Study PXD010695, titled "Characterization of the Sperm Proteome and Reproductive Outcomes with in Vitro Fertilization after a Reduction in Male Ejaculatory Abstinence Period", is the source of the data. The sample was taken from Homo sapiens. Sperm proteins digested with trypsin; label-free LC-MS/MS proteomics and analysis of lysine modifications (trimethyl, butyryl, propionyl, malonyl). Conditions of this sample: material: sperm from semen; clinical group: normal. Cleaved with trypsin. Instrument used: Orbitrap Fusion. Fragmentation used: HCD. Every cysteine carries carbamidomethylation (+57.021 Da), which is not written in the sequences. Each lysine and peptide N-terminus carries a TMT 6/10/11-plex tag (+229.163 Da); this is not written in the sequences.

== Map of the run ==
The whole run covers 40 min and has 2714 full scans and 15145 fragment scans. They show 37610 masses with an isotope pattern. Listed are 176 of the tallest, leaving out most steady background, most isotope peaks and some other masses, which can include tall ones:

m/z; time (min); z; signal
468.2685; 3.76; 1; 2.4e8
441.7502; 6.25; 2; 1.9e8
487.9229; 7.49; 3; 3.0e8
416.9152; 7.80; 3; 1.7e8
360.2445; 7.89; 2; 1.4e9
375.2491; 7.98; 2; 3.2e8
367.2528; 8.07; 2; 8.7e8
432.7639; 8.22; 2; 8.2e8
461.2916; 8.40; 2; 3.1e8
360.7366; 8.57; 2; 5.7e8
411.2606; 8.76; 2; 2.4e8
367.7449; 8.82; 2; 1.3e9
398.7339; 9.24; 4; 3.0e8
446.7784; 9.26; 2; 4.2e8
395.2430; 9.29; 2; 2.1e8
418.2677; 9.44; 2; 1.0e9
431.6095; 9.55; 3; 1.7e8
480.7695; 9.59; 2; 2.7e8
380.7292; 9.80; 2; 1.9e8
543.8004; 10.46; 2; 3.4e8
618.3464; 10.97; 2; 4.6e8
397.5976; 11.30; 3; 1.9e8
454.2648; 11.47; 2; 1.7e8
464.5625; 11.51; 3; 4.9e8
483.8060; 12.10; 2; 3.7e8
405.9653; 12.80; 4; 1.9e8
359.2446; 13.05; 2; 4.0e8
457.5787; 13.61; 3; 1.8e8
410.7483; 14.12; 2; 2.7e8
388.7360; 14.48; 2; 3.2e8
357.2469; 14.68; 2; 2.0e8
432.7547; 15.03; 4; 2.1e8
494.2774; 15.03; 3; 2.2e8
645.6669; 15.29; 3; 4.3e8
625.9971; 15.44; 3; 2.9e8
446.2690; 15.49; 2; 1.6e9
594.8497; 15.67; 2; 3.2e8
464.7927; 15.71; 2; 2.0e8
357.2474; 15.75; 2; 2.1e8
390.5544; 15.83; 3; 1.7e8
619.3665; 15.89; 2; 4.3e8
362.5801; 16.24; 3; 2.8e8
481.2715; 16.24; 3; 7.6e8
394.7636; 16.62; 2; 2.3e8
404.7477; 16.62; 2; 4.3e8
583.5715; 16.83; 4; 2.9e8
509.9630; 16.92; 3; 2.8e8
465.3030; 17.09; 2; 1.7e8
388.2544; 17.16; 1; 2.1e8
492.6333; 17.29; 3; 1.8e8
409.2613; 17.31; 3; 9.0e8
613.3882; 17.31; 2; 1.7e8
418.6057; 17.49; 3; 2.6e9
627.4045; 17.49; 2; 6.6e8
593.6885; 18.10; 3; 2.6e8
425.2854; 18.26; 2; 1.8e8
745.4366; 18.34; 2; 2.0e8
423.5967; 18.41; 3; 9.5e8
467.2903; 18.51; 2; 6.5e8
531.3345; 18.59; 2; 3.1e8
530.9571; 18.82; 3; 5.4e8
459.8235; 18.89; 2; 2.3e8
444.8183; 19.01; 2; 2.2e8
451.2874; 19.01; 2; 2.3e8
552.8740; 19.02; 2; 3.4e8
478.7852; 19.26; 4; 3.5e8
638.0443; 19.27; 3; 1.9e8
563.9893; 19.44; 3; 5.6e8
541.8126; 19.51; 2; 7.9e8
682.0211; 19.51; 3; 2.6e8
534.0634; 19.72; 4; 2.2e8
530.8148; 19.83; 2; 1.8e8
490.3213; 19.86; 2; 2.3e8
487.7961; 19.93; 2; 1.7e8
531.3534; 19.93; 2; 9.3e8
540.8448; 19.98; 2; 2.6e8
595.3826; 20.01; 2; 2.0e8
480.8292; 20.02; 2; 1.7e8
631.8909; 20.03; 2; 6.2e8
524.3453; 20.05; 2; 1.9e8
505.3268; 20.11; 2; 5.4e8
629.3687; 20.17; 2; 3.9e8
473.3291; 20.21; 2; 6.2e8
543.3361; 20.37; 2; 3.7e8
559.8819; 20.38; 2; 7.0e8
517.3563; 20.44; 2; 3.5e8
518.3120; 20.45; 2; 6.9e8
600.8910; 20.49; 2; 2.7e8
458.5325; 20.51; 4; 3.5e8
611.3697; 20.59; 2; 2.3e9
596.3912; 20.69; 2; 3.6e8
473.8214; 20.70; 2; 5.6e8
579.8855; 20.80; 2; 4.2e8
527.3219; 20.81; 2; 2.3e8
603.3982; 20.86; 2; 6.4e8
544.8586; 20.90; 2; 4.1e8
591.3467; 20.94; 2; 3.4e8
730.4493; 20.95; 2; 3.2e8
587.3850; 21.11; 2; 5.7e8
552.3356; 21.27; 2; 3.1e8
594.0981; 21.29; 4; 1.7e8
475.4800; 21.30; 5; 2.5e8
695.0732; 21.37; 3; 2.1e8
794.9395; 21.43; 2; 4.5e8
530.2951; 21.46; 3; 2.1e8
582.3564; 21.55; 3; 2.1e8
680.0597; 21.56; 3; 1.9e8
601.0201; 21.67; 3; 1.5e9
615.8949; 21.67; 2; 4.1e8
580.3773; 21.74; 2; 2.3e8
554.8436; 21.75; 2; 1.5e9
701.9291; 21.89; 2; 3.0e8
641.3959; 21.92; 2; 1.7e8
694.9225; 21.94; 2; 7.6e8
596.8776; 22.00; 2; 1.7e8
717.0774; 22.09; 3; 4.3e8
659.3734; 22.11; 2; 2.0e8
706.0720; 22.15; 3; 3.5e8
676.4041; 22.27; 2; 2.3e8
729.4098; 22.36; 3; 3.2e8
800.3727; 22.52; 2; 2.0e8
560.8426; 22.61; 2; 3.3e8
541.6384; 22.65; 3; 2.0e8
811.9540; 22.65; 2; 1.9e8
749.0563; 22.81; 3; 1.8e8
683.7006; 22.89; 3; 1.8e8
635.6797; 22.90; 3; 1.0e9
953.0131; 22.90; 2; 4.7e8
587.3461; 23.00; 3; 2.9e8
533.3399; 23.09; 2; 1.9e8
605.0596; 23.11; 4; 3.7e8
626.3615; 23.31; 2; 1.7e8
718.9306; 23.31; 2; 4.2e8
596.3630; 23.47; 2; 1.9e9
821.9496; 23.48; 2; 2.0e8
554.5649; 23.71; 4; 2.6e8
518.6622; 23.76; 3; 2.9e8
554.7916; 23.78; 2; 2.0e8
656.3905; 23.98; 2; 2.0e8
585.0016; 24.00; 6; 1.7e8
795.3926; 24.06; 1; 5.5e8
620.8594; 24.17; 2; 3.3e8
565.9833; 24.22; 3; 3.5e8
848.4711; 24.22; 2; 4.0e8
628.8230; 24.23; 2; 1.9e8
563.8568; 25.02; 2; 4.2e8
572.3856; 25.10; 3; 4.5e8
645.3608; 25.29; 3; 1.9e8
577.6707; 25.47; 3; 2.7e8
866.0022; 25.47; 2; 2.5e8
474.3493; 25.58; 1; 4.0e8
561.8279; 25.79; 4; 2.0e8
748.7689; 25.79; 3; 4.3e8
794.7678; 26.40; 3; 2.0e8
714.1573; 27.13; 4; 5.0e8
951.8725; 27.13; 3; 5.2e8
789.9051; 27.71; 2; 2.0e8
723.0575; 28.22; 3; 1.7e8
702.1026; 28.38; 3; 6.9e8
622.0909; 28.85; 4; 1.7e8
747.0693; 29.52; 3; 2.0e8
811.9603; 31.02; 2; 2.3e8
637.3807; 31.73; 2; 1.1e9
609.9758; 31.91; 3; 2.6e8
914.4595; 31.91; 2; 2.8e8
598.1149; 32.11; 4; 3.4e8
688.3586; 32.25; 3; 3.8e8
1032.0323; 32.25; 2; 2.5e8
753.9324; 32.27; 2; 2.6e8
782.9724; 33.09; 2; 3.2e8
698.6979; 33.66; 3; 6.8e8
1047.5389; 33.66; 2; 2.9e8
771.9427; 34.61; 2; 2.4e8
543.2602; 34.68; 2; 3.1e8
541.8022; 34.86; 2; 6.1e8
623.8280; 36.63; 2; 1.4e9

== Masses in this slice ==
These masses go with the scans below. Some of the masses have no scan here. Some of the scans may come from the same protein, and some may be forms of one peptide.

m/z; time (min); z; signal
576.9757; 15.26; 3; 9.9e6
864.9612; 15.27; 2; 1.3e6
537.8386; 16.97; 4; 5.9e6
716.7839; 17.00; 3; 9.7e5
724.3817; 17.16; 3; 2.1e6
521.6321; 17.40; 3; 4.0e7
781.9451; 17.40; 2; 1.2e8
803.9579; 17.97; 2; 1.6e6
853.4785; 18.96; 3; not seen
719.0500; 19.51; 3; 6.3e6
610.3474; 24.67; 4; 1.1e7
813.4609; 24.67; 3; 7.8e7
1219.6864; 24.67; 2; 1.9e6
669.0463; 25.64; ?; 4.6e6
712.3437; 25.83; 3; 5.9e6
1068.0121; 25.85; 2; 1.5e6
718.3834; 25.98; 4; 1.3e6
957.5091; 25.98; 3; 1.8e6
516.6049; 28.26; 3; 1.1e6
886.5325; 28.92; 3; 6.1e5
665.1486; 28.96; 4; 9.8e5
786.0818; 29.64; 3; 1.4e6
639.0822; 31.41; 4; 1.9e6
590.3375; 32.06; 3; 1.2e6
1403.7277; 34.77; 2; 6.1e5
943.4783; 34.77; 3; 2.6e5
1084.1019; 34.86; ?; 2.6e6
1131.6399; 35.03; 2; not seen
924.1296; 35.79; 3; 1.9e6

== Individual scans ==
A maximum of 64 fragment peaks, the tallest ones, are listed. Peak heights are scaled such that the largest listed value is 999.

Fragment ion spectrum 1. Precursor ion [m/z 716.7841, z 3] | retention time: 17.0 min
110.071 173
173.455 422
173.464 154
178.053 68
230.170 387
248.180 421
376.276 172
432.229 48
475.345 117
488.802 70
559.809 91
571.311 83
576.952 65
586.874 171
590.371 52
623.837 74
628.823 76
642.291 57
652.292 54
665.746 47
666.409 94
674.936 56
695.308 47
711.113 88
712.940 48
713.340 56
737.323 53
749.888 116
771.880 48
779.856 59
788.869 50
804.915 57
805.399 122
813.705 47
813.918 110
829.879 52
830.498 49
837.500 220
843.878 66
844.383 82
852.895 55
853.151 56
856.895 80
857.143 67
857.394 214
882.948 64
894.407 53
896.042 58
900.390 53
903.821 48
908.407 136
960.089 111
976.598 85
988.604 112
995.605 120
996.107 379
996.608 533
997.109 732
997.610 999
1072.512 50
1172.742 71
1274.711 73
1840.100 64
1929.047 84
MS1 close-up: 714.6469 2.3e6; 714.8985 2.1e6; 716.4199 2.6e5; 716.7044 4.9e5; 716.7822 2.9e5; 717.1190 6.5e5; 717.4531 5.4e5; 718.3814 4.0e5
Rank 1: NKFGAPQKDVK (fairly high)
Protein: Trifunctional enzyme subunit alpha, mitochondrial (HADHA, P40939)
Annotated peaks: tag ion at 230.17; b9^2+ at 837.50; y1 at 376.28; y6^2+ at 586.87; y2 at 475.35; b5 at 976.60; y6 at 1172.74; b5^2+ at 488.80; y3 at 590.37

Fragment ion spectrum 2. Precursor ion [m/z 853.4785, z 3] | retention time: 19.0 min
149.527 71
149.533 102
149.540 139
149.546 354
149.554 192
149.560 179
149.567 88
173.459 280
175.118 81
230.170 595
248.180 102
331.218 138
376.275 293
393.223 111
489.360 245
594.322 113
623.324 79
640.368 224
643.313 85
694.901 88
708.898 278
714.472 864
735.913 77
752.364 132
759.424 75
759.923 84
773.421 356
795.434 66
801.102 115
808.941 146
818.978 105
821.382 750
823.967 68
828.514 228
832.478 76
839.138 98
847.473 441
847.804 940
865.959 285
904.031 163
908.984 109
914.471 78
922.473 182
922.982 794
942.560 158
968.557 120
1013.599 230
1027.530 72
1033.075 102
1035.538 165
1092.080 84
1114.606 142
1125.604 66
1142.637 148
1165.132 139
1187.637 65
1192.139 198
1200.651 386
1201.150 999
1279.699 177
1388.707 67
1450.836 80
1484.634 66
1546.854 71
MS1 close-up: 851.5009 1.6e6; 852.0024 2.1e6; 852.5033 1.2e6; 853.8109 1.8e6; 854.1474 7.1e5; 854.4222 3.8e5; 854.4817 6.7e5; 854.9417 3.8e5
Rank 1: TYEEGLKHEANNPQLK (high)
Protein: Stress-induced-phosphoprotein 1 (STIP1, P31948)
Annotated peaks: precursor-NH3^3+ at 847.80; y4 at 714.47; b12^2+ at 922.98; tag ion at 230.17; precursor-H2O^3+ at 847.47; b9^2+ at 773.42; y1 at 376.28; b11^2+ at 865.96; b8^2+ at 708.90; y2 at 489.36; y7 at 1013.60; y5 at 828.51; b7^2+ at 640.37; b6 at 922.47; y9 at 1279.70; b14^2+ at 1035.54; y12^2+ at 904.03; y6 at 942.56; y8 at 1142.64; b10^2+ at 808.94; y15^2+ at 1114.61; b1 at 331.22; b4 at 752.36; y13^2+ at 968.56; y10^2+ at 818.98; y14^2+ at 1033.08; b15^2+ at 1092.08; b3 at 623.32; b12-NH3^2+ at 914.47; y8-NH3 at 1125.60

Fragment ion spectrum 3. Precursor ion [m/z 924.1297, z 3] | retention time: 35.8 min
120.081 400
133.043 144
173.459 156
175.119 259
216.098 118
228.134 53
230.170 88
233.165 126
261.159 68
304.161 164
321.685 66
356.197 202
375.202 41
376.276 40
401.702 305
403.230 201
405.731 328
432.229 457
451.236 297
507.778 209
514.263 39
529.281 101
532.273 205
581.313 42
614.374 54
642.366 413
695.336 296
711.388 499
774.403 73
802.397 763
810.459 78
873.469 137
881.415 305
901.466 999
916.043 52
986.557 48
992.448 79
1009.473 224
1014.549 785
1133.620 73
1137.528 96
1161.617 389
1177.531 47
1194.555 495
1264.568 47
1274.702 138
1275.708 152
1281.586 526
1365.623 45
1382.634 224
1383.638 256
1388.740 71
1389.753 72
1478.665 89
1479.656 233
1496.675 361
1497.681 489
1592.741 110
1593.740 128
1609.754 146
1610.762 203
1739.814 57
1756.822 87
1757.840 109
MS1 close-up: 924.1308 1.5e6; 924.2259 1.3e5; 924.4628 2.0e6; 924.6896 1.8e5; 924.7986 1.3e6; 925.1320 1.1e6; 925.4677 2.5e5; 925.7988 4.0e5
Rank 1: SDPLCVLFLNTSGQQWYEVER (high)
Protein: Copine-3 (CPNE3, O75131)
Annotated peaks: b6 at 901.47; b7 at 1014.55; b5 at 802.40; y10 at 1281.59; y9 at 1194.56; y12 iso1 at 1497.68; b2 at 432.23; b4 at 642.37; immonium F at 120.08; b8 at 1161.62; y12 at 1496.68; y6 at 881.42; y5 at 695.34; y1 at 175.12; y11 iso1 at 1383.64; y12-NH3 at 1479.66; y11 at 1382.63; y7 at 1009.47; y4 at 532.27; y13 iso1 at 1610.76; y3 at 403.23; y2 at 304.16; b9 iso1 at 1275.71; y13 at 1609.75; immonium C(cam) at 133.04; b9 at 1274.70; a6 at 873.47; y13-NH3 iso1 at 1593.74; int(LF-CO) at 233.17; int(NT) at 216.10; y13-NH3 at 1592.74; y14 iso1 at 1757.84; b3 at 529.28; y8 at 1137.53; y12-H2O at 1478.67; tag ion at 230.17; y14 at 1756.82; y7-NH3 at 992.45; a5 at 774.40; a8 at 1133.62; b10 iso1 at 1389.75; b10 at 1388.74; int(LF) at 261.16; y14-NH3 at 1739.81; a4 at 614.37; int(LN) at 228.13; a7 at 986.56; y9-NH3 at 1177.53; y10-NH3 at 1264.57; int(FLN) at 375.20; y4-H2O at 514.26

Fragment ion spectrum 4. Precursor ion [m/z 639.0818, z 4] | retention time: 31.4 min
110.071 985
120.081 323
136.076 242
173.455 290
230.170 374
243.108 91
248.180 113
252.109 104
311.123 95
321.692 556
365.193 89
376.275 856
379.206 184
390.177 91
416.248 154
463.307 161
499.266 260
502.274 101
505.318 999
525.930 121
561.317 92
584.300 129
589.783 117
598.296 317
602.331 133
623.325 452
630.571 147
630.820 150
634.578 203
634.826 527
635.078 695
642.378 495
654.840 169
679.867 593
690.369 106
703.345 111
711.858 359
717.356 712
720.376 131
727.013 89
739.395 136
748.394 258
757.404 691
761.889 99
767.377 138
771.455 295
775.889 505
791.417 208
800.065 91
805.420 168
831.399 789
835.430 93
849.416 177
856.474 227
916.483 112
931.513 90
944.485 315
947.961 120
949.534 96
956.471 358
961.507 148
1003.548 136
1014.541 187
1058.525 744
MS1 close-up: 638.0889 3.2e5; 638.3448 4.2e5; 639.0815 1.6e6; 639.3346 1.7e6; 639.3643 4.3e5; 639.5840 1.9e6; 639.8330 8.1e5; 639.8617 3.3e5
Rank 1: WWDNLNHLNQFVDHEK (high)
Protein: Isopentenyl-diphosphate Delta-isomerase 1 (IDI1, Q13907)
Annotated peaks: y2 at 505.32; immonium H at 110.07; y1 at 376.28; b4 at 831.40; b6 at 1058.53; b3 at 717.36; precursor-NH3^4+ iso1 at 635.08; y4 at 757.40; y9^2+ at 679.87; y3^2+ at 321.69; precursor-NH3^4+ at 634.83; b10^2+ at 775.89; y3 at 642.38; y8^2+ at 623.33; tag ion at 230.17; b9^2+ at 711.86; b13^2+ at 956.47; immonium F at 120.08; b7^2+ at 598.30; b5 at 944.49; y10^3+ at 499.27; y10^2+ at 748.39; y5 at 856.47; precursor-H2O^4+ at 634.58; y4^2+ at 379.21; b11^2+ at 849.42; b8^2+ at 654.84; y11^2+ at 805.42; b1 at 416.25; b10-NH3^2+ at 767.38; y4-H2O at 739.40; y6 at 1003.55; b2 at 602.33; b13-NH3^2+ at 947.96; b7-NH3^2+ at 589.78; a5 at 916.48; b9-NH3^2+ at 703.35; int(NH) at 252.11; y6^2+ at 502.27; int(NQ) at 243.11; int(NQF) at 390.18; int(LNH) at 365.19

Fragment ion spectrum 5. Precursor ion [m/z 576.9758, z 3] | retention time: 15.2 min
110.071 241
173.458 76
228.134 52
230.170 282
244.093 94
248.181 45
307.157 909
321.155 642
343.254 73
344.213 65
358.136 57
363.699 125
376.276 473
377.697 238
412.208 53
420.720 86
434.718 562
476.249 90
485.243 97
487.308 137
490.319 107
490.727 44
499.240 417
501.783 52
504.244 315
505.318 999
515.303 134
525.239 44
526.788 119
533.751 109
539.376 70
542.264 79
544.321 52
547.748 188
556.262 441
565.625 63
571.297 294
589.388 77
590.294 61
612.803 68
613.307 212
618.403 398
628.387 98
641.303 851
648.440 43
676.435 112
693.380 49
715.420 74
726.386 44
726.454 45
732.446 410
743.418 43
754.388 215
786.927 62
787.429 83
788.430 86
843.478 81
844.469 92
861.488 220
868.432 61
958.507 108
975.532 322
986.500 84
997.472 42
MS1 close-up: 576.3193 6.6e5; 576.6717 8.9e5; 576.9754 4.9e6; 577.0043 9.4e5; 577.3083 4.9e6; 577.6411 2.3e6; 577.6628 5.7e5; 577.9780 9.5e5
Rank 1: NCHLNENIEK (high)
Protein: Isopentenyl-diphosphate Delta-isomerase 1 (IDI1, Q13907) (or a close relative)
Annotated peaks: y2 at 505.32; b3 at 641.30; b3^2+ at 321.16; b5^2+ at 434.72; y1 at 376.28; b7^2+ at 556.26; b6^2+ at 499.24; y4 at 732.45; y3 at 618.40; y6 at 975.53; b2 at 504.24; precursor-NH3^3+ at 571.30; tag ion at 230.17; immonium H at 110.07; b4^2+ at 377.70; y5 at 861.49; b4 at 754.39; a3 at 613.31; b7-NH3^2+ at 547.75; y2-H2O at 487.31; y6-NH3 at 958.51; int(NE) at 244.09; y5-NH3 at 844.47; a2 at 476.25; y5-H2O at 843.48; y4-NH3 at 715.42; b8^2+ at 612.80; b1 at 344.21; b5 at 868.43; int(NEN) at 358.14; int(LN) at 228.13; b6-NH3^2+ at 490.73; b6 at 997.47

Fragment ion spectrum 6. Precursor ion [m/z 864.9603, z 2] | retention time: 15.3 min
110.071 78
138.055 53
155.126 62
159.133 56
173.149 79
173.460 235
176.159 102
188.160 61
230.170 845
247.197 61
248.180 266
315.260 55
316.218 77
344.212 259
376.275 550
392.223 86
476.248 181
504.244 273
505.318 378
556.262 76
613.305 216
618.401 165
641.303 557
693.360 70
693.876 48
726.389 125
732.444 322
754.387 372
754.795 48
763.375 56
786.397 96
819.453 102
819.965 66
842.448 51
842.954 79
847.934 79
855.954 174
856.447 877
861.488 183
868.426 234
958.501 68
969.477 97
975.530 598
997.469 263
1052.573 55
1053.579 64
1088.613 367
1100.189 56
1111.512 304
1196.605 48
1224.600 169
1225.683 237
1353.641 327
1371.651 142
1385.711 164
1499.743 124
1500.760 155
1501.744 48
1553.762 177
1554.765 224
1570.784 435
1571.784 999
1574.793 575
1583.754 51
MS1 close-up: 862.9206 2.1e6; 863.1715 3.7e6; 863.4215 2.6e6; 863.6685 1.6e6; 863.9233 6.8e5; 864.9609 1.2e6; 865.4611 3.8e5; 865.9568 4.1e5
Same neutral mass as scan 5, in a different charge state and at about the same time. Shared peaks include scan 5's b6, b7^2+, y1, y2, y3, y4, y5 and y6.
Rank 1: NCHLNENIEK (high)
Protein: Isopentenyl-diphosphate Delta-isomerase 1 (IDI1, Q13907) (or a close relative)
Annotated peaks: precursor-NH3^2+ at 856.45; tag ion at 230.17; y6 at 975.53; b3 at 641.30; y1 at 376.28; y2 at 505.32; b4 at 754.39; y7 at 1088.61; b9 at 1353.64; y4 at 732.44; b7 at 1111.51; b2 at 504.24; b6 at 997.47; b1 at 344.21; y8 at 1225.68; b5 at 868.43; a3 at 613.31; y5 at 861.49; a2 at 476.25; precursor-H2O^2+ at 855.95; b8 at 1224.60; y3 at 618.40; y9 at 1385.71; a4 at 726.39; a6 at 969.48; immonium H at 110.07; a1 at 316.22; b7^2+ at 556.26; y9^2+ at 693.36; y6-NH3 at 958.50; a8 at 1196.61

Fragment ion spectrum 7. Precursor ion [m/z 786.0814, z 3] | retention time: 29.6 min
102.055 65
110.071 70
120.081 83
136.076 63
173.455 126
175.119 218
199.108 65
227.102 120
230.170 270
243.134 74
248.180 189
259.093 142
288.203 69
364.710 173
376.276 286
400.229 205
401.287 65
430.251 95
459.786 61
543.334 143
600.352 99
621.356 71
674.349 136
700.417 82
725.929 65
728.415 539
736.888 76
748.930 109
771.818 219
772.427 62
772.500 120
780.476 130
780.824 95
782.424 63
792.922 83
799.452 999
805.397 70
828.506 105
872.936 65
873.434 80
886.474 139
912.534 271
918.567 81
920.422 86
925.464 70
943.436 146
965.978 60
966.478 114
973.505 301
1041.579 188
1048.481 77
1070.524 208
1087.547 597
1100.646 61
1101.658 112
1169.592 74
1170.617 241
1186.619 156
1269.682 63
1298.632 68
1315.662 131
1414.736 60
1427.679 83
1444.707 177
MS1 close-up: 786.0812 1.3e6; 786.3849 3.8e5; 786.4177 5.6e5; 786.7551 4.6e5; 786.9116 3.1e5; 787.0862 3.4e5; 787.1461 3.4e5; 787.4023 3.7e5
Rank 1: AEIGQAIEEVNSNNQELLR (high)
Protein: Kinesin-like protein KIFC3 (KIFC3, Q9BVG8)
Annotated peaks: b6 at 799.45; y9 at 1087.55; b5 at 728.42; y8 at 973.51; b7 at 912.53; tag ion at 230.17; b9 at 1170.62; y1 at 175.12; y9-NH3 at 1070.52; b8 at 1041.58; y12 at 1444.71; y10 at 1186.62; b3 at 543.33; int(EE) at 259.09; y7 at 886.47; y11 at 1315.66; b4 at 600.35; b2 at 430.25; y12-NH3 at 1427.68; a5 at 700.42; y10-NH3 at 1169.59; int(EI) at 243.13; y2 at 288.20; y11-NH3 at 1298.63; immonium E at 102.06; y3 at 401.29; b10 at 1269.68; b6-NH3 at 782.42; y6 at 772.43

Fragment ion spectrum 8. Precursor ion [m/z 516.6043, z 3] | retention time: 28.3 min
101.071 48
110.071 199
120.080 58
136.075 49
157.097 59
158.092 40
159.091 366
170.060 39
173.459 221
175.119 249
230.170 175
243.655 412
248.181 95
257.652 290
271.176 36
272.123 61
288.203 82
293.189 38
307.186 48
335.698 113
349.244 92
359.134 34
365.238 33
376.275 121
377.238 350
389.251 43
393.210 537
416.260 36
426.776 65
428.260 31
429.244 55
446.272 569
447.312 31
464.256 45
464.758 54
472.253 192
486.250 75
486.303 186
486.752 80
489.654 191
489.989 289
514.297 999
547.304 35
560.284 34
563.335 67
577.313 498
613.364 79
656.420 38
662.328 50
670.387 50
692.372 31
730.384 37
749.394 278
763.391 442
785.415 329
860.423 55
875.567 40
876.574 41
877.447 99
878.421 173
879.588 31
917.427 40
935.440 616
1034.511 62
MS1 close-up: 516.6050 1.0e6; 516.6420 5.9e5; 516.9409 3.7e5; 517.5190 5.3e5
Rank 1: FHVGDWMGTIR (high)
Protein: Huntingtin (HTT, P42858)
Annotated peaks: b2 at 514.30; y8 at 935.44; y4 at 446.27; b5^2+ at 393.21; y5 at 577.31; y6 at 763.39; immonium W at 159.09; b1 at 377.24; b5 at 785.42; b2^2+ at 257.65; y1 at 175.12; immonium H at 110.07; a2 at 486.30; tag ion at 230.17; y7 at 878.42; b4^2+ at 335.70; a1 at 349.24; y2 at 288.20; b6^2+ iso1 at 486.75; b3 at 613.36; b6^2+ at 486.25; y9 at 1034.51; int(VGD) at 272.12; int(VG) at 157.10; immonium F at 120.08; y4-NH3 at 429.24; b4 at 670.39; b3^2+ at 307.19; y3 at 389.25; y8-H2O at 917.43; y1-NH3 at 158.09; y2-NH3 at 271.18; int(GDW) at 359.13; y5-NH3 at 560.28; y4-H2O at 428.26

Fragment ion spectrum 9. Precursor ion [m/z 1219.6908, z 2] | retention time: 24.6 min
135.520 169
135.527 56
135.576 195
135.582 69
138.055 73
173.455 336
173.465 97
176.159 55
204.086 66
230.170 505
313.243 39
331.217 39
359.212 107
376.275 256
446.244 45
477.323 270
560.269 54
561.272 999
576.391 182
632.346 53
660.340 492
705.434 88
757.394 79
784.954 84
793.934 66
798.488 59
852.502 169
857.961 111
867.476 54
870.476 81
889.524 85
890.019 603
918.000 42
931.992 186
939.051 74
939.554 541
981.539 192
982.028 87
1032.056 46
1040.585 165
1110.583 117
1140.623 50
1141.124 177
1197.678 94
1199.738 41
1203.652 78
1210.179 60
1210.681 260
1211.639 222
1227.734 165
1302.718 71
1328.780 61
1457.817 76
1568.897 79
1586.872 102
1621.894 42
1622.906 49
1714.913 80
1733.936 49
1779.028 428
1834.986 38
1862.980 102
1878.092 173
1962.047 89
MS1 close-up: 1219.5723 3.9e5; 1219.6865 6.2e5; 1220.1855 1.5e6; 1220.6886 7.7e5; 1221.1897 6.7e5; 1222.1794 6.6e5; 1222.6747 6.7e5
Rank 1: ESDVPLKTEEFEVTK (high)
Protein: Myeloid-derived growth factor (MYDGF, Q969H8)
Annotated peaks: b3 at 561.27; y11^2+ at 890.02; y12^2+ at 939.55; tag ion at 230.17; b4 at 660.34; y11 at 1779.03; y2 at 477.32; precursor-H2O^2+ at 1210.68; y1 at 376.28; y8 at 1211.64; y6 at 981.54; b12^2+ at 931.99; y3 at 576.39; y12 at 1878.09; y5 at 852.50; y14^2+ at 1040.59; b7 at 1227.73; y7 at 1110.58; b1 at 359.21; b12 at 1862.98; b10 at 1586.87; b13 at 1962.05; y4 at 705.43; y9^2+ at 784.95; b6 at 870.48; b5 at 757.39; y9 at 1568.90; b9 at 1457.82; b10^2+ at 793.93; b8 at 1328.78; int(PLKTE) at 798.49; b11^2+ at 867.48; a4 at 632.35; b11 at 1733.94; b14^2+ at 1032.06; b2 at 446.24; a7 at 1199.74; a1 at 331.22; a12 at 1834.99

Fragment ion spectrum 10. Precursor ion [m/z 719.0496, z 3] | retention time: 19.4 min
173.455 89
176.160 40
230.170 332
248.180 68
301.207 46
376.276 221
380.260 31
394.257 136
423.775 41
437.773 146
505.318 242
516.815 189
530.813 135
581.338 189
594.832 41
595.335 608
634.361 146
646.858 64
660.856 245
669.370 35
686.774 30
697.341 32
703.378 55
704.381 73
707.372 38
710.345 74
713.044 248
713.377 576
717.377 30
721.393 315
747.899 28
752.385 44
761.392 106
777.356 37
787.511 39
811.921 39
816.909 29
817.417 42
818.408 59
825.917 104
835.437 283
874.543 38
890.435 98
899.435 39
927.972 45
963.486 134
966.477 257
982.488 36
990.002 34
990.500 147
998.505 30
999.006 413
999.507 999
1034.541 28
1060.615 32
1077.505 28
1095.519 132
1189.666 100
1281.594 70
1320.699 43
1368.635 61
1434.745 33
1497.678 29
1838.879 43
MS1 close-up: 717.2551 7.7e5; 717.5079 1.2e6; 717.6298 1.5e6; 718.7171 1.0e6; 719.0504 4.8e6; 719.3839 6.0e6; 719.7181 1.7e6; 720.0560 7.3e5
Rank 1: AKESWEMNSEEK (high)
Protein: Peptidyl-prolyl cis-trans isomerase FKBP4 (FKBP4, Q02790)
Annotated peaks: b6^2+ at 595.34; precursor-NH3^3+ at 713.38; tag ion at 230.17; y4 at 721.39; y5 at 835.44; y6 at 966.48; precursor-H2O^3+ at 713.04; b7^2+ at 660.86; y2 at 505.32; y1 at 376.28; b4^2+ at 437.77; y3 at 634.36; b3^2+ at 394.26; b5^2+ at 530.81; y7 at 1095.52; b9^2+ at 761.39; b10^2+ at 825.92; b6 at 1189.67; b11^2+ at 890.44; y8 at 1281.59; y9 at 1368.64; y5-NH3 at 818.41; y4-H2O at 703.38; b1 at 301.21; y11^2+ at 927.97; b9-H2O^2+ at 752.39; b7 at 1320.70; b10-H2O^2+ iso1 at 817.42; b3 at 787.51; b4 at 874.54; b8 at 1434.75; b5 at 1060.62; b10-H2O^2+ at 816.91; y10 at 1497.68; y7-H2O at 1077.51

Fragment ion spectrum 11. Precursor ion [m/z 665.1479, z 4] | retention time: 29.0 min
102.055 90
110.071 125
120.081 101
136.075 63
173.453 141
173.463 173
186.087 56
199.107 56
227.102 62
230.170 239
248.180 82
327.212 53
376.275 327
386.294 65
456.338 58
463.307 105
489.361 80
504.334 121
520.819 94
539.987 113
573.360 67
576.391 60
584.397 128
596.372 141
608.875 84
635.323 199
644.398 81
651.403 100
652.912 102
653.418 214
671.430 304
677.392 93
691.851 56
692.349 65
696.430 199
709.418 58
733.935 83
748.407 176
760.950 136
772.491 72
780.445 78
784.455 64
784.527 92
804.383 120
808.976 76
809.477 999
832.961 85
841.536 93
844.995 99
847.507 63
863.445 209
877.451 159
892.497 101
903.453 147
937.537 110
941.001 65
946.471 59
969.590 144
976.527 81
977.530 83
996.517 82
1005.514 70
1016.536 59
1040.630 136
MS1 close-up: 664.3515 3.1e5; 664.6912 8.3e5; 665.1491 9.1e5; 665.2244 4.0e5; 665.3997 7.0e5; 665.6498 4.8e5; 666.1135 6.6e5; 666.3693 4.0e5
Rank 1: LLQSIGQAPESISEKELK (high)
Protein: NEDD8-activating enzyme E1 regulatory subunit (NAE1, Q13564)
Annotated peaks: y10^2+ at 809.48; y1 at 376.28; b4 at 671.43; tag ion at 230.17; b4-H2O at 653.42; y8^2+ at 696.43; b7 at 969.59; y6^2+ at 596.37; b8 at 1040.63; y9^2+ at 760.95; b3 at 584.40; y10^3+ at 539.99; y13^2+ at 937.54; y7^2+ at 652.91; y11^2+ at 845.00; b6 at 841.54; immonium E at 102.06; y7-NH3^2+ at 644.40; y2 at 489.36; int(PE) at 227.10; b2 at 456.34; int(GQ) at 186.09; int(PE-CO) at 199.11

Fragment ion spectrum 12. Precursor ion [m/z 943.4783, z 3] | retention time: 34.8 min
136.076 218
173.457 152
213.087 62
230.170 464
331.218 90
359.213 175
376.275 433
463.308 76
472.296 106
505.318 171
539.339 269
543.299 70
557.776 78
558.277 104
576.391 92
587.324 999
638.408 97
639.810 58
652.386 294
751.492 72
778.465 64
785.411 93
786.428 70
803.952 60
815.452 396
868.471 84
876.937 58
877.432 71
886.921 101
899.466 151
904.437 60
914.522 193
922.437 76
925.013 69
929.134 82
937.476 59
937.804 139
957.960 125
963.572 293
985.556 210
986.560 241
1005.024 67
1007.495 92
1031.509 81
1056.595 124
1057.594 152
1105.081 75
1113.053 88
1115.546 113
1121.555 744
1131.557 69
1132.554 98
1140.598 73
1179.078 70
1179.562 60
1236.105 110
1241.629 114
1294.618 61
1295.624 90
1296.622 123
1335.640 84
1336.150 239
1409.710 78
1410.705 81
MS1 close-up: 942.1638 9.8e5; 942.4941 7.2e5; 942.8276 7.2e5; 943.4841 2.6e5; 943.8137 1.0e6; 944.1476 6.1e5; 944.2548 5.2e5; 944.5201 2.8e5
Rank 1: no peptide assigned

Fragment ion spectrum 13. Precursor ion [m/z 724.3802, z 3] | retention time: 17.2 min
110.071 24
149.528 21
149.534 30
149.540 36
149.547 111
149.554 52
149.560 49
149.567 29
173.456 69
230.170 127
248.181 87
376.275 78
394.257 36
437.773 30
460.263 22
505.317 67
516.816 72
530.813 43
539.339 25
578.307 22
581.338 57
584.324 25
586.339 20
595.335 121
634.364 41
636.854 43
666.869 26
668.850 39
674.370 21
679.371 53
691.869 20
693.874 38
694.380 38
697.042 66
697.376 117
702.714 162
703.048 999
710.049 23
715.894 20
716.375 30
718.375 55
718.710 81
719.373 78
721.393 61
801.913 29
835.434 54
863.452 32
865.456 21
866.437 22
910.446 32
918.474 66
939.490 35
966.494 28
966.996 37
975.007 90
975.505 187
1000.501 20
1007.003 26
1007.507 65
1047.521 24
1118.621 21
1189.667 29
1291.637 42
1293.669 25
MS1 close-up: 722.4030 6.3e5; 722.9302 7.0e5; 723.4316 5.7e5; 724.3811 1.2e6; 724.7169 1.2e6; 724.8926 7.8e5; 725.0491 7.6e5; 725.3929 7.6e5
Against scan 10, the neutral mass is about 15.99 Da heavier. Shared peaks include scan 10's b5^2+, b6, b6^2+, y1, y2, y3, y4 and y5. Shifted by that mass, divided by the ion's charge: scan 10's b7^2+ to 668.85.
Rank 1: AKESWEM(ox)NSEEK (high)
Protein: Peptidyl-prolyl cis-trans isomerase FKBP4 (FKBP4, Q02790)
Annotated peaks: precursor-CH4SO^3+ at 703.05; tag ion at 230.17; b6^2+ at 595.34; precursor-NH3^3+ at 718.71; y1 at 376.28; y2 at 505.32; y6-CH4SO at 918.47; y4 at 721.39; precursor-H2O^3+ at 718.38; y5 at 835.43; b5^2+ at 530.81; y3 at 634.36; b7^2+ at 668.85; b3^2+ at 394.26; b4^2+ at 437.77; b6 at 1189.67; y7-CH4SO at 1047.52

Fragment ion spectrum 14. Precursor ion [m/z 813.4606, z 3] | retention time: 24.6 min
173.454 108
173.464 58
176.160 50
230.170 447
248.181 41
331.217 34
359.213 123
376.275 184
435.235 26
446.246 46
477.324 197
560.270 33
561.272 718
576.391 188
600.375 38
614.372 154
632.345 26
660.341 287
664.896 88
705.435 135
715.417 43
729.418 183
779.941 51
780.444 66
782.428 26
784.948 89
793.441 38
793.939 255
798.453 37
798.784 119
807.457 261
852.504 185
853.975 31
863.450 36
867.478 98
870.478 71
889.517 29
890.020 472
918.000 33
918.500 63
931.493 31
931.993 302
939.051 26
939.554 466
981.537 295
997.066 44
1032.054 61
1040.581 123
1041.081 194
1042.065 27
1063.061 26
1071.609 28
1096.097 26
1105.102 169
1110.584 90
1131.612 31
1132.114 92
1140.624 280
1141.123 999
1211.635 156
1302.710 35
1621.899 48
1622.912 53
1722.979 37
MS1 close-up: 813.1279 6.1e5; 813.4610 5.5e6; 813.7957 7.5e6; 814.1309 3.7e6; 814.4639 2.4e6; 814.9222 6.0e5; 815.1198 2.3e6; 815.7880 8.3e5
The same neutral mass as scan 9, at another charge and at about the same time. Recurring here: that scan's y5, y6, y7, y8, y9^2+, y11^2+, y12^2+ and y14^2+.
Rank 1: ESDVPLKTEEFEVTK (high)
Protein: Myeloid-derived growth factor (MYDGF, Q969H8)
Annotated peaks: b3 at 561.27; y11^2+ at 890.02; y12^2+ at 939.55; tag ion at 230.17; b12^2+ at 931.99; y6 at 981.54; b4 at 660.34; precursor-H2O^3+ at 807.46; b10^2+ at 793.94; y2 at 477.32; y14^2+ iso1 at 1041.08; y3 at 576.39; y5 at 852.50; y1 at 376.28; b9^2+ at 729.42; y8 at 1211.64; b7^2+ at 614.37; y4 at 705.44; b1 at 359.21; y14^2+ at 1040.58; b11^2+ at 867.48; y7 at 1110.58; y9^2+ at 784.95; b8^2+ at 664.90; b6 at 870.48; b14^2+ at 1032.05; b2 at 446.25; y13^2+ at 997.07; a1 at 331.22; a4 at 632.35

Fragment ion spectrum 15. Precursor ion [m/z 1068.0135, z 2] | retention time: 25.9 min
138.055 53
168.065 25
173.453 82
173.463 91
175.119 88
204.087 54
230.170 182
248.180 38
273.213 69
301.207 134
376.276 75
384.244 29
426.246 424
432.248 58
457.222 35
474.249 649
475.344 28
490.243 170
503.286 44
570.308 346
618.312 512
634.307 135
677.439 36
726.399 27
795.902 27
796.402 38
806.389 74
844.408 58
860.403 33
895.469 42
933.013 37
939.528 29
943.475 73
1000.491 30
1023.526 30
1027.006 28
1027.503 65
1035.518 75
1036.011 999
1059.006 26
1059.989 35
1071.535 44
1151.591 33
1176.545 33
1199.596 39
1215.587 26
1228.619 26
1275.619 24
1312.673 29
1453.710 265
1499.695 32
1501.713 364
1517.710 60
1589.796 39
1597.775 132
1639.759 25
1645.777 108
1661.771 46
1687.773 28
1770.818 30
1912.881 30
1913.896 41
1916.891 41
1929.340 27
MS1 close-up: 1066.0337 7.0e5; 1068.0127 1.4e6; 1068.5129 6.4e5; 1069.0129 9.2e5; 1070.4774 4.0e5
Rank 1: AMADPEVQQIM(ox)SDPAMR (high)
Protein: Stress-induced-phosphoprotein 1 (STIP1, P31948)
Annotated peaks: precursor-CH4SO^2+ at 1036.01; y4 at 474.25; b4 at 618.31; y13-CH4SO at 1453.71; tag ion at 230.17; b1 at 301.21; b13-CH4SO at 1597.78; y1 at 175.12; b7 at 943.48; a1 at 273.21; y13 at 1517.71; b2 at 432.25; b6 at 844.41; b13 at 1661.77; b3 at 503.29; b8 at 1071.54; b9 at 1199.60; y4-NH3 at 457.22; y13-H2O at 1499.70; y9-CH4SO at 1000.49; y16-CH4SO at 1770.82; b10 at 1312.67; precursor-H2O^2+ at 1059.01

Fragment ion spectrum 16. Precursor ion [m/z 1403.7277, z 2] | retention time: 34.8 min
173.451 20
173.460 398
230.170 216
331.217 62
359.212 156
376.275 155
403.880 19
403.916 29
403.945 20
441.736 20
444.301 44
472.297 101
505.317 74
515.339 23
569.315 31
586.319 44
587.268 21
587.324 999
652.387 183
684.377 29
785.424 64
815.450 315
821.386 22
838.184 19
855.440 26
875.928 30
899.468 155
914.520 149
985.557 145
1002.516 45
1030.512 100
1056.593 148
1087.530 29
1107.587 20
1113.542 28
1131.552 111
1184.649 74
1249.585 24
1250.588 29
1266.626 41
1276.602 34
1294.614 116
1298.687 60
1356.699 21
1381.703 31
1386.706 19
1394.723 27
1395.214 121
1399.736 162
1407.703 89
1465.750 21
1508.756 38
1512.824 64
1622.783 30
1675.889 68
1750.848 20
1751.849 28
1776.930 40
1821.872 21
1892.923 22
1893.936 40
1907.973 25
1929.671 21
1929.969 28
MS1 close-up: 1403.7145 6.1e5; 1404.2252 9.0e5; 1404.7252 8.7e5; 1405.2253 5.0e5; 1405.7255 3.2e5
Rank 1: ELDPTNMTYITNQAAVYFEK (high)
Protein: Stress-induced-phosphoprotein 1 (STIP1, P31948)
Annotated peaks: b3 at 587.32; y4 at 815.45; tag ion at 230.17; y3 at 652.39; y10 at 1399.74; b1 at 359.21; y1 at 376.28; b6 at 899.47; y5 at 914.52; y7 at 1056.59; y6 at 985.56; precursor-NH3^2+ at 1395.21; b9 at 1294.61; b8 at 1131.55; b2 at 472.30; b7 at 1030.51; b10 at 1407.70; y2 at 505.32; y8 at 1184.65; y12 at 1675.89; y11 at 1512.82; b5 at 785.42; a1 at 331.22; y9 at 1298.69; y15-H2O^2+ at 1002.52; a2 at 444.30; a9 at 1266.63; b15 iso1 at 1893.94; y13 at 1776.93; b11 at 1508.76; b9-H2O at 1276.60; b3-H2O at 569.32; b12 at 1622.78; b4 at 684.38; b8-H2O at 1113.54; b13 iso1 at 1751.85; precursor-H2O^2+ at 1394.72; y14 at 1907.97; b15 at 1892.92; b14 at 1821.87; b13 at 1750.85

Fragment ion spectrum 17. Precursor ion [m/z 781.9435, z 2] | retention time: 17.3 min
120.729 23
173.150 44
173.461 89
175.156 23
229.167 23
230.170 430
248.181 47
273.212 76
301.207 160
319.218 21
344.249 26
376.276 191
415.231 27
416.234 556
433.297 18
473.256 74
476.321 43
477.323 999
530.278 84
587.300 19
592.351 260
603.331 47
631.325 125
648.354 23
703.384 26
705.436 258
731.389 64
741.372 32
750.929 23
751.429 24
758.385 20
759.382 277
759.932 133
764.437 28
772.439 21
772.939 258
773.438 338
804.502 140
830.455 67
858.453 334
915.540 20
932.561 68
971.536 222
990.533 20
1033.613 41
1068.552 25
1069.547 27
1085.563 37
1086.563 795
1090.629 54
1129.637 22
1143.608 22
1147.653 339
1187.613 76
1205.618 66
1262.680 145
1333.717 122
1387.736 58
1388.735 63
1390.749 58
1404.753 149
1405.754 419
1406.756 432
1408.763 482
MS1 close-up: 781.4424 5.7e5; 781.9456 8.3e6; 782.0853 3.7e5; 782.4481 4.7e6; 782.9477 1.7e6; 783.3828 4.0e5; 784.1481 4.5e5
Rank 1: ADGGTQVIDTK (high)
Protein: Dihydrolipoyl dehydrogenase, mitochondrial (DLD, P09622)
Annotated peaks: y2 at 477.32; b9 at 1086.56; b2 at 416.23; tag ion at 230.17; y9 at 1147.65; precursor-H2O^2+ iso1 at 773.44; b7 at 858.45; b6 at 759.38; y3 at 592.35; y4 at 705.44; precursor-H2O^2+ at 772.94; b8 at 971.54; y1 at 376.28; b1 at 301.21; y10 at 1262.68; y5 at 804.50; b5 at 631.33; b4 at 530.28; a1 at 273.21; b10 at 1187.61; b3 at 473.26; y6 at 932.56; a7 at 830.46; a6 at 731.39; y8 at 1090.63; a5 at 603.33; y7 at 1033.61; b6-H2O at 741.37; b9-NH3 at 1069.55; b9-H2O at 1068.55; y9-H2O at 1129.64; y6-NH3 at 915.54

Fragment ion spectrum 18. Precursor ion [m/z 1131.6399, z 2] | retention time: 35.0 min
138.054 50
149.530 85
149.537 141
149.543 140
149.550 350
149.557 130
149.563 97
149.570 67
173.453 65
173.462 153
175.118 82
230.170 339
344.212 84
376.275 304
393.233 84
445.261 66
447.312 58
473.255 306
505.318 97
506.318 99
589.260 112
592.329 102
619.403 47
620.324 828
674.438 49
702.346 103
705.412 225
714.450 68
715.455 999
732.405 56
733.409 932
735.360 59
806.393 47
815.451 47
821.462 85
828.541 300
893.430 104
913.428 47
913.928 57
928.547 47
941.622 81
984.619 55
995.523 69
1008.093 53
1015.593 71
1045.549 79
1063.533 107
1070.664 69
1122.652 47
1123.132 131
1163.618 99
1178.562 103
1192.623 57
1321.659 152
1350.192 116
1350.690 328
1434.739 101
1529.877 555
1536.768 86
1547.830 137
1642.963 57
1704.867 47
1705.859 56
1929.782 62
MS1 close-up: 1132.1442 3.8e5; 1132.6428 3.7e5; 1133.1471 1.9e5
Rank 1: NEFIPTNFEILPLEK (high)
Protein: Insulin-degrading enzyme (IDE, P14735)
Annotated peaks: y4 at 715.46; b4 at 733.41; b3 at 620.32; y11 at 1529.88; tag ion at 230.17; b2 at 473.26; y1 at 376.28; y5 at 828.54; a4 at 705.41; b9 at 1321.66; b11 at 1547.83; precursor-NH3^2+ at 1123.13; int(PTNFE) at 589.26; int(PTNFEI) at 702.35; a3 at 592.33; b10 at 1434.74; y2 at 505.32; b1 at 344.21; y6 at 941.62; b7 at 1045.55; y7 at 1070.66; a2 at 445.26; y12 at 1642.96; b8 at 1192.62

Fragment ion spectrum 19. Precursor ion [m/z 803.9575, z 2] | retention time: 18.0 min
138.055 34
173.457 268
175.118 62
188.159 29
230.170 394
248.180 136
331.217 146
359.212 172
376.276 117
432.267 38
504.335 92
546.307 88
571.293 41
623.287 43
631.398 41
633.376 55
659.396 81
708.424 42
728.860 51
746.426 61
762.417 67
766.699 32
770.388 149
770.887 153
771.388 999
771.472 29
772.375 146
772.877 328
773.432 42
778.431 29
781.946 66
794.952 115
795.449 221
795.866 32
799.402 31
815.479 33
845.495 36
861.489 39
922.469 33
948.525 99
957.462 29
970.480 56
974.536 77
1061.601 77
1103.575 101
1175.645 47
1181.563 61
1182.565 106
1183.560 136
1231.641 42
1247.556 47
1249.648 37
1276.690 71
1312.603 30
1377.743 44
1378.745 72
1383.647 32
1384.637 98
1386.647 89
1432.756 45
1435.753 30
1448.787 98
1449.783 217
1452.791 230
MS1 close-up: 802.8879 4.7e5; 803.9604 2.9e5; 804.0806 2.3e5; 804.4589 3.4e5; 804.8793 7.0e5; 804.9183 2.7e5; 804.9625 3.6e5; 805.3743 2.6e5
Rank 1: TTNLSVEEQK (high)
Protein: Polypeptide N-acetylgalactosaminyltransferase 3 (GALNT3, Q14435)
Annotated peaks: tag ion at 230.17; precursor-NH3^2+ at 795.45; b1 at 331.22; y1 at 376.28; precursor-H2O^2+ at 794.95; b8 at 1103.58; y6 at 948.53; y2 at 504.34; b3 at 546.31; b4 at 659.40; y7 at 1061.60; b7 at 974.54; y9 at 1276.69; y4 at 762.42; b5 at 746.43; y3 at 633.38; y8 at 1175.65; b9 at 1231.64; a4 at 631.40; y5 at 861.49; b2 at 432.27; b6 at 845.50

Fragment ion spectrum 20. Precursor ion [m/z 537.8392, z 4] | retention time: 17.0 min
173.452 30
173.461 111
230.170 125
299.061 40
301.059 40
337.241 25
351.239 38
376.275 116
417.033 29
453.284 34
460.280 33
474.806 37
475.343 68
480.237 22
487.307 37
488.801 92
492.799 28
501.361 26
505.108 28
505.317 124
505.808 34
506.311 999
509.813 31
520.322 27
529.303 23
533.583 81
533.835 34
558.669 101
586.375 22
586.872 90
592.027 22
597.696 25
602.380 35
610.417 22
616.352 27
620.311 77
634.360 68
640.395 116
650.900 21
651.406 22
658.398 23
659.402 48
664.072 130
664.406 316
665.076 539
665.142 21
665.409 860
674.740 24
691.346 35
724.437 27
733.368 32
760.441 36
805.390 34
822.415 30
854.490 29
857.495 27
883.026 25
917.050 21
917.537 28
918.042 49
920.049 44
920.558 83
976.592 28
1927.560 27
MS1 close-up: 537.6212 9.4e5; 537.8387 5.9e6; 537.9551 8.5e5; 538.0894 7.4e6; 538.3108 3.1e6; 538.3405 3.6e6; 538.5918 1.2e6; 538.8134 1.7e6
The same neutral mass as scan 1, at another charge and at about the same time. The peaks in common include that scan's b5, b5^2+, y1, y2 and y6^2+.
Rank 1: NKFGAPQKDVK (fairly high)
Protein: Trifunctional enzyme subunit alpha, mitochondrial (HADHA, P40939)
Annotated peaks: tag ion at 230.17; y1 at 376.28; b9^3+ at 558.67; b5^2+ at 488.80; y6^2+ at 586.87; precursor-NH3^4+ at 533.58; y2 at 475.34; b2^2+ at 351.24; y10^3+ at 602.38; b4^2+ at 453.28; precursor-NH3^4+ iso1 at 533.84; b5 at 976.59; b8^3+ at 520.32; y9^2+ at 724.44; y8^2+ iso1 at 651.41; y8^2+ at 650.90

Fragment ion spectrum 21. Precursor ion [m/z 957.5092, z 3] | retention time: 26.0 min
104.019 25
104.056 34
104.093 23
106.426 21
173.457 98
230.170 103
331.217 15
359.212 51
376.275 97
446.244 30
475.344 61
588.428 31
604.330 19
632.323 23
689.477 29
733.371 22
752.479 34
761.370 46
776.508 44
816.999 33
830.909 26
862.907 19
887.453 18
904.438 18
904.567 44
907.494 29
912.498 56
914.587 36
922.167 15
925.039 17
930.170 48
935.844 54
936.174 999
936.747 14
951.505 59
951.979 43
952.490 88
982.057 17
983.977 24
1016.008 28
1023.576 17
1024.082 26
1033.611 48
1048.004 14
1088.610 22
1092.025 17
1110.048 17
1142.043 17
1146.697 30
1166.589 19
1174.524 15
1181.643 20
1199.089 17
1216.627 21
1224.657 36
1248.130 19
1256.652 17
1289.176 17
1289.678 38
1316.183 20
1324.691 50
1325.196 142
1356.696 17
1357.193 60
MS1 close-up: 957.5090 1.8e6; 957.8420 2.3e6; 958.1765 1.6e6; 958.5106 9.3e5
Rank 1: ESWEM(ox)NSEEKLEQSTIVK (high)
Protein: Peptidyl-prolyl cis-trans isomerase FKBP4 (FKBP4, Q02790)
Annotated peaks: precursor-CH4SO^3+ at 936.17; tag ion at 230.17; y1 at 376.28; y2 at 475.34; precursor-H2O^3+ at 951.51; b1 at 359.21; y7 at 1033.61; b4 at 761.37; y5 at 776.51; y6 at 904.57; y17-CH4SO^2+ at 1224.66; y9^2+ at 752.48; y10^2+ at 817.00; y3 at 588.43; y8 at 1146.70; b2 at 446.24; y4 at 689.48; b12^2+ at 983.98; b3 at 632.32; a4 at 733.37; a3 at 604.33; b17^2+ at 1248.13; b10^2+ at 862.91; y12^2+ at 925.04; b15^2+ at 1142.04; y13^2+ at 982.06; y17^2+ at 1256.65; a1 at 331.22; b8-CH4SO at 1174.52; b13^2+ at 1048.00

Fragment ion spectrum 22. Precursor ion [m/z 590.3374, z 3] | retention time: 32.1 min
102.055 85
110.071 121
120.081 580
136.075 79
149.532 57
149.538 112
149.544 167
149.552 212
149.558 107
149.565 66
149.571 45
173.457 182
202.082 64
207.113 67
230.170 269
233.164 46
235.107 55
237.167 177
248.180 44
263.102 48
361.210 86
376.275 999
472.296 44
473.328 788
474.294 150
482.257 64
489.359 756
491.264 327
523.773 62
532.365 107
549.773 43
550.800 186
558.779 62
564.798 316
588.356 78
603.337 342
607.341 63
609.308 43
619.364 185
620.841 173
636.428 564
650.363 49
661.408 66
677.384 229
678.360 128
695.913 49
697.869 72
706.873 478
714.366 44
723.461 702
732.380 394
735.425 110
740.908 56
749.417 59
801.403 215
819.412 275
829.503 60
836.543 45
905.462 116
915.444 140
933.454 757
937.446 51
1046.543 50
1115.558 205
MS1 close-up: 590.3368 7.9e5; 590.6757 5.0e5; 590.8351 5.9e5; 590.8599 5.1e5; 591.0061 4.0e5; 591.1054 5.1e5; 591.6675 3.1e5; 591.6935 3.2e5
Rank 1: MLEESNLSFLK (high)
Protein: Caspase-8 (CASP8, Q14790)
Annotated peaks: y1 at 376.28; b6 at 933.45; y2 at 489.36; y4 at 723.46; immonium F at 120.08; y3 at 636.43; b4 at 732.38; b3 at 603.34; b5 at 819.41; tag ion at 230.17; b5-H2O at 801.40; b8-H2O at 1115.56; b2 at 474.29; b6-H2O at 915.44; a6 at 905.46; b1 at 361.21; immonium E at 102.06; int(SF-CO) at 207.11; int(SN) at 202.08; int(SF) at 235.11; b7 at 1046.54; y5 at 836.54; b4-H2O at 714.37

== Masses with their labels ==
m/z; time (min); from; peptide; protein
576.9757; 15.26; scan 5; NCHLNENIEK; IDI1 (or a close relative)
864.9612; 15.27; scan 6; NCHLNENIEK; IDI1 (or a close relative)
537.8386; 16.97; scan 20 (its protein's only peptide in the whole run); NKFGAPQKDVK; HADHA (rests on one peptide)
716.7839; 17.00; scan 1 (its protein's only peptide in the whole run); NKFGAPQKDVK; HADHA (rests on one peptide)
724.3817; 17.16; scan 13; AKESWEM(ox)NSEEK; FKBP4
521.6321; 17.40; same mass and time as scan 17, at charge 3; ADGGTQVIDTK; DLD
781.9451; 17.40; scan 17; ADGGTQVIDTK; DLD
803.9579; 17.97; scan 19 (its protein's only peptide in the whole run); TTNLSVEEQK; GALNT3 (rests on one peptide)
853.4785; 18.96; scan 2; TYEEGLKHEANNPQLK; STIP1
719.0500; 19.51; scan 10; AKESWEMNSEEK; FKBP4
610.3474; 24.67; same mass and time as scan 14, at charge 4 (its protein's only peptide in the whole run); ESDVPLKTEEFEVTK; MYDGF (rests on one peptide)
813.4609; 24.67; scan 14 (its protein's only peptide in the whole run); ESDVPLKTEEFEVTK; MYDGF (rests on one peptide)
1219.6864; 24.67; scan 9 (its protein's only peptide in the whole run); ESDVPLKTEEFEVTK; MYDGF (rests on one peptide)
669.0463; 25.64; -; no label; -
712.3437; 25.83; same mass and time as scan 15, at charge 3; AMADPEVQQIM(ox)SDPAMR; STIP1
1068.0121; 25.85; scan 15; AMADPEVQQIM(ox)SDPAMR; STIP1
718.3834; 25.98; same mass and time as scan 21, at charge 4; ESWEM(ox)NSEEKLEQSTIVK; FKBP4
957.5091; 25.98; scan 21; ESWEM(ox)NSEEKLEQSTIVK; FKBP4
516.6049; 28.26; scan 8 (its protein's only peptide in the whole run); FHVGDWMGTIR; HTT (rests on one peptide)
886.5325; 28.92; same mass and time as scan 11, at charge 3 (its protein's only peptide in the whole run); LLQSIGQAPESISEKELK; NAE1 (rests on one peptide)
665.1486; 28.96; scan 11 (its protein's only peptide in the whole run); LLQSIGQAPESISEKELK; NAE1 (rests on one peptide)
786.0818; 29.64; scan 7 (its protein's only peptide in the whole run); AEIGQAIEEVNSNNQELLR; KIFC3 (rests on one peptide)
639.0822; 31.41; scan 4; WWDNLNHLNQFVDHEK; IDI1
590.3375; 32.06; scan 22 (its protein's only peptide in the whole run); MLEESNLSFLK; CASP8 (rests on one peptide)
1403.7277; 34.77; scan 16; ELDPTNMTYITNQAAVYFEK; STIP1
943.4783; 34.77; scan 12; no label; -
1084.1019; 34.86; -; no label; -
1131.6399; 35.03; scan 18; NEFIPTNFEILPLEK; IDE
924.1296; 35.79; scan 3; SDPLCVLFLNTSGQQWYEVER; CPNE3

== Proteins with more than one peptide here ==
- Scans 2, 15 and 16: 3 peptides of Stress-induced-phosphoprotein 1 (STIP1, P31948). These scans cover residues 94-109, 253-272 and 489-505 of its 543 residues.
- Scans 4, 5 and 6: 2 peptides of Isopentenyl-diphosphate Delta-isomerase 1 (IDI1, Q13907). These scans cover residues 38-47 and 208-223 of its 227 residues. 1 of the peptides could also come from a close relative.
- Scans 10, 13 and 21: 2 peptides of Peptidyl-prolyl cis-trans isomerase FKBP4 (FKBP4, Q02790). These scans cover residues 255-274 of its 459 residues.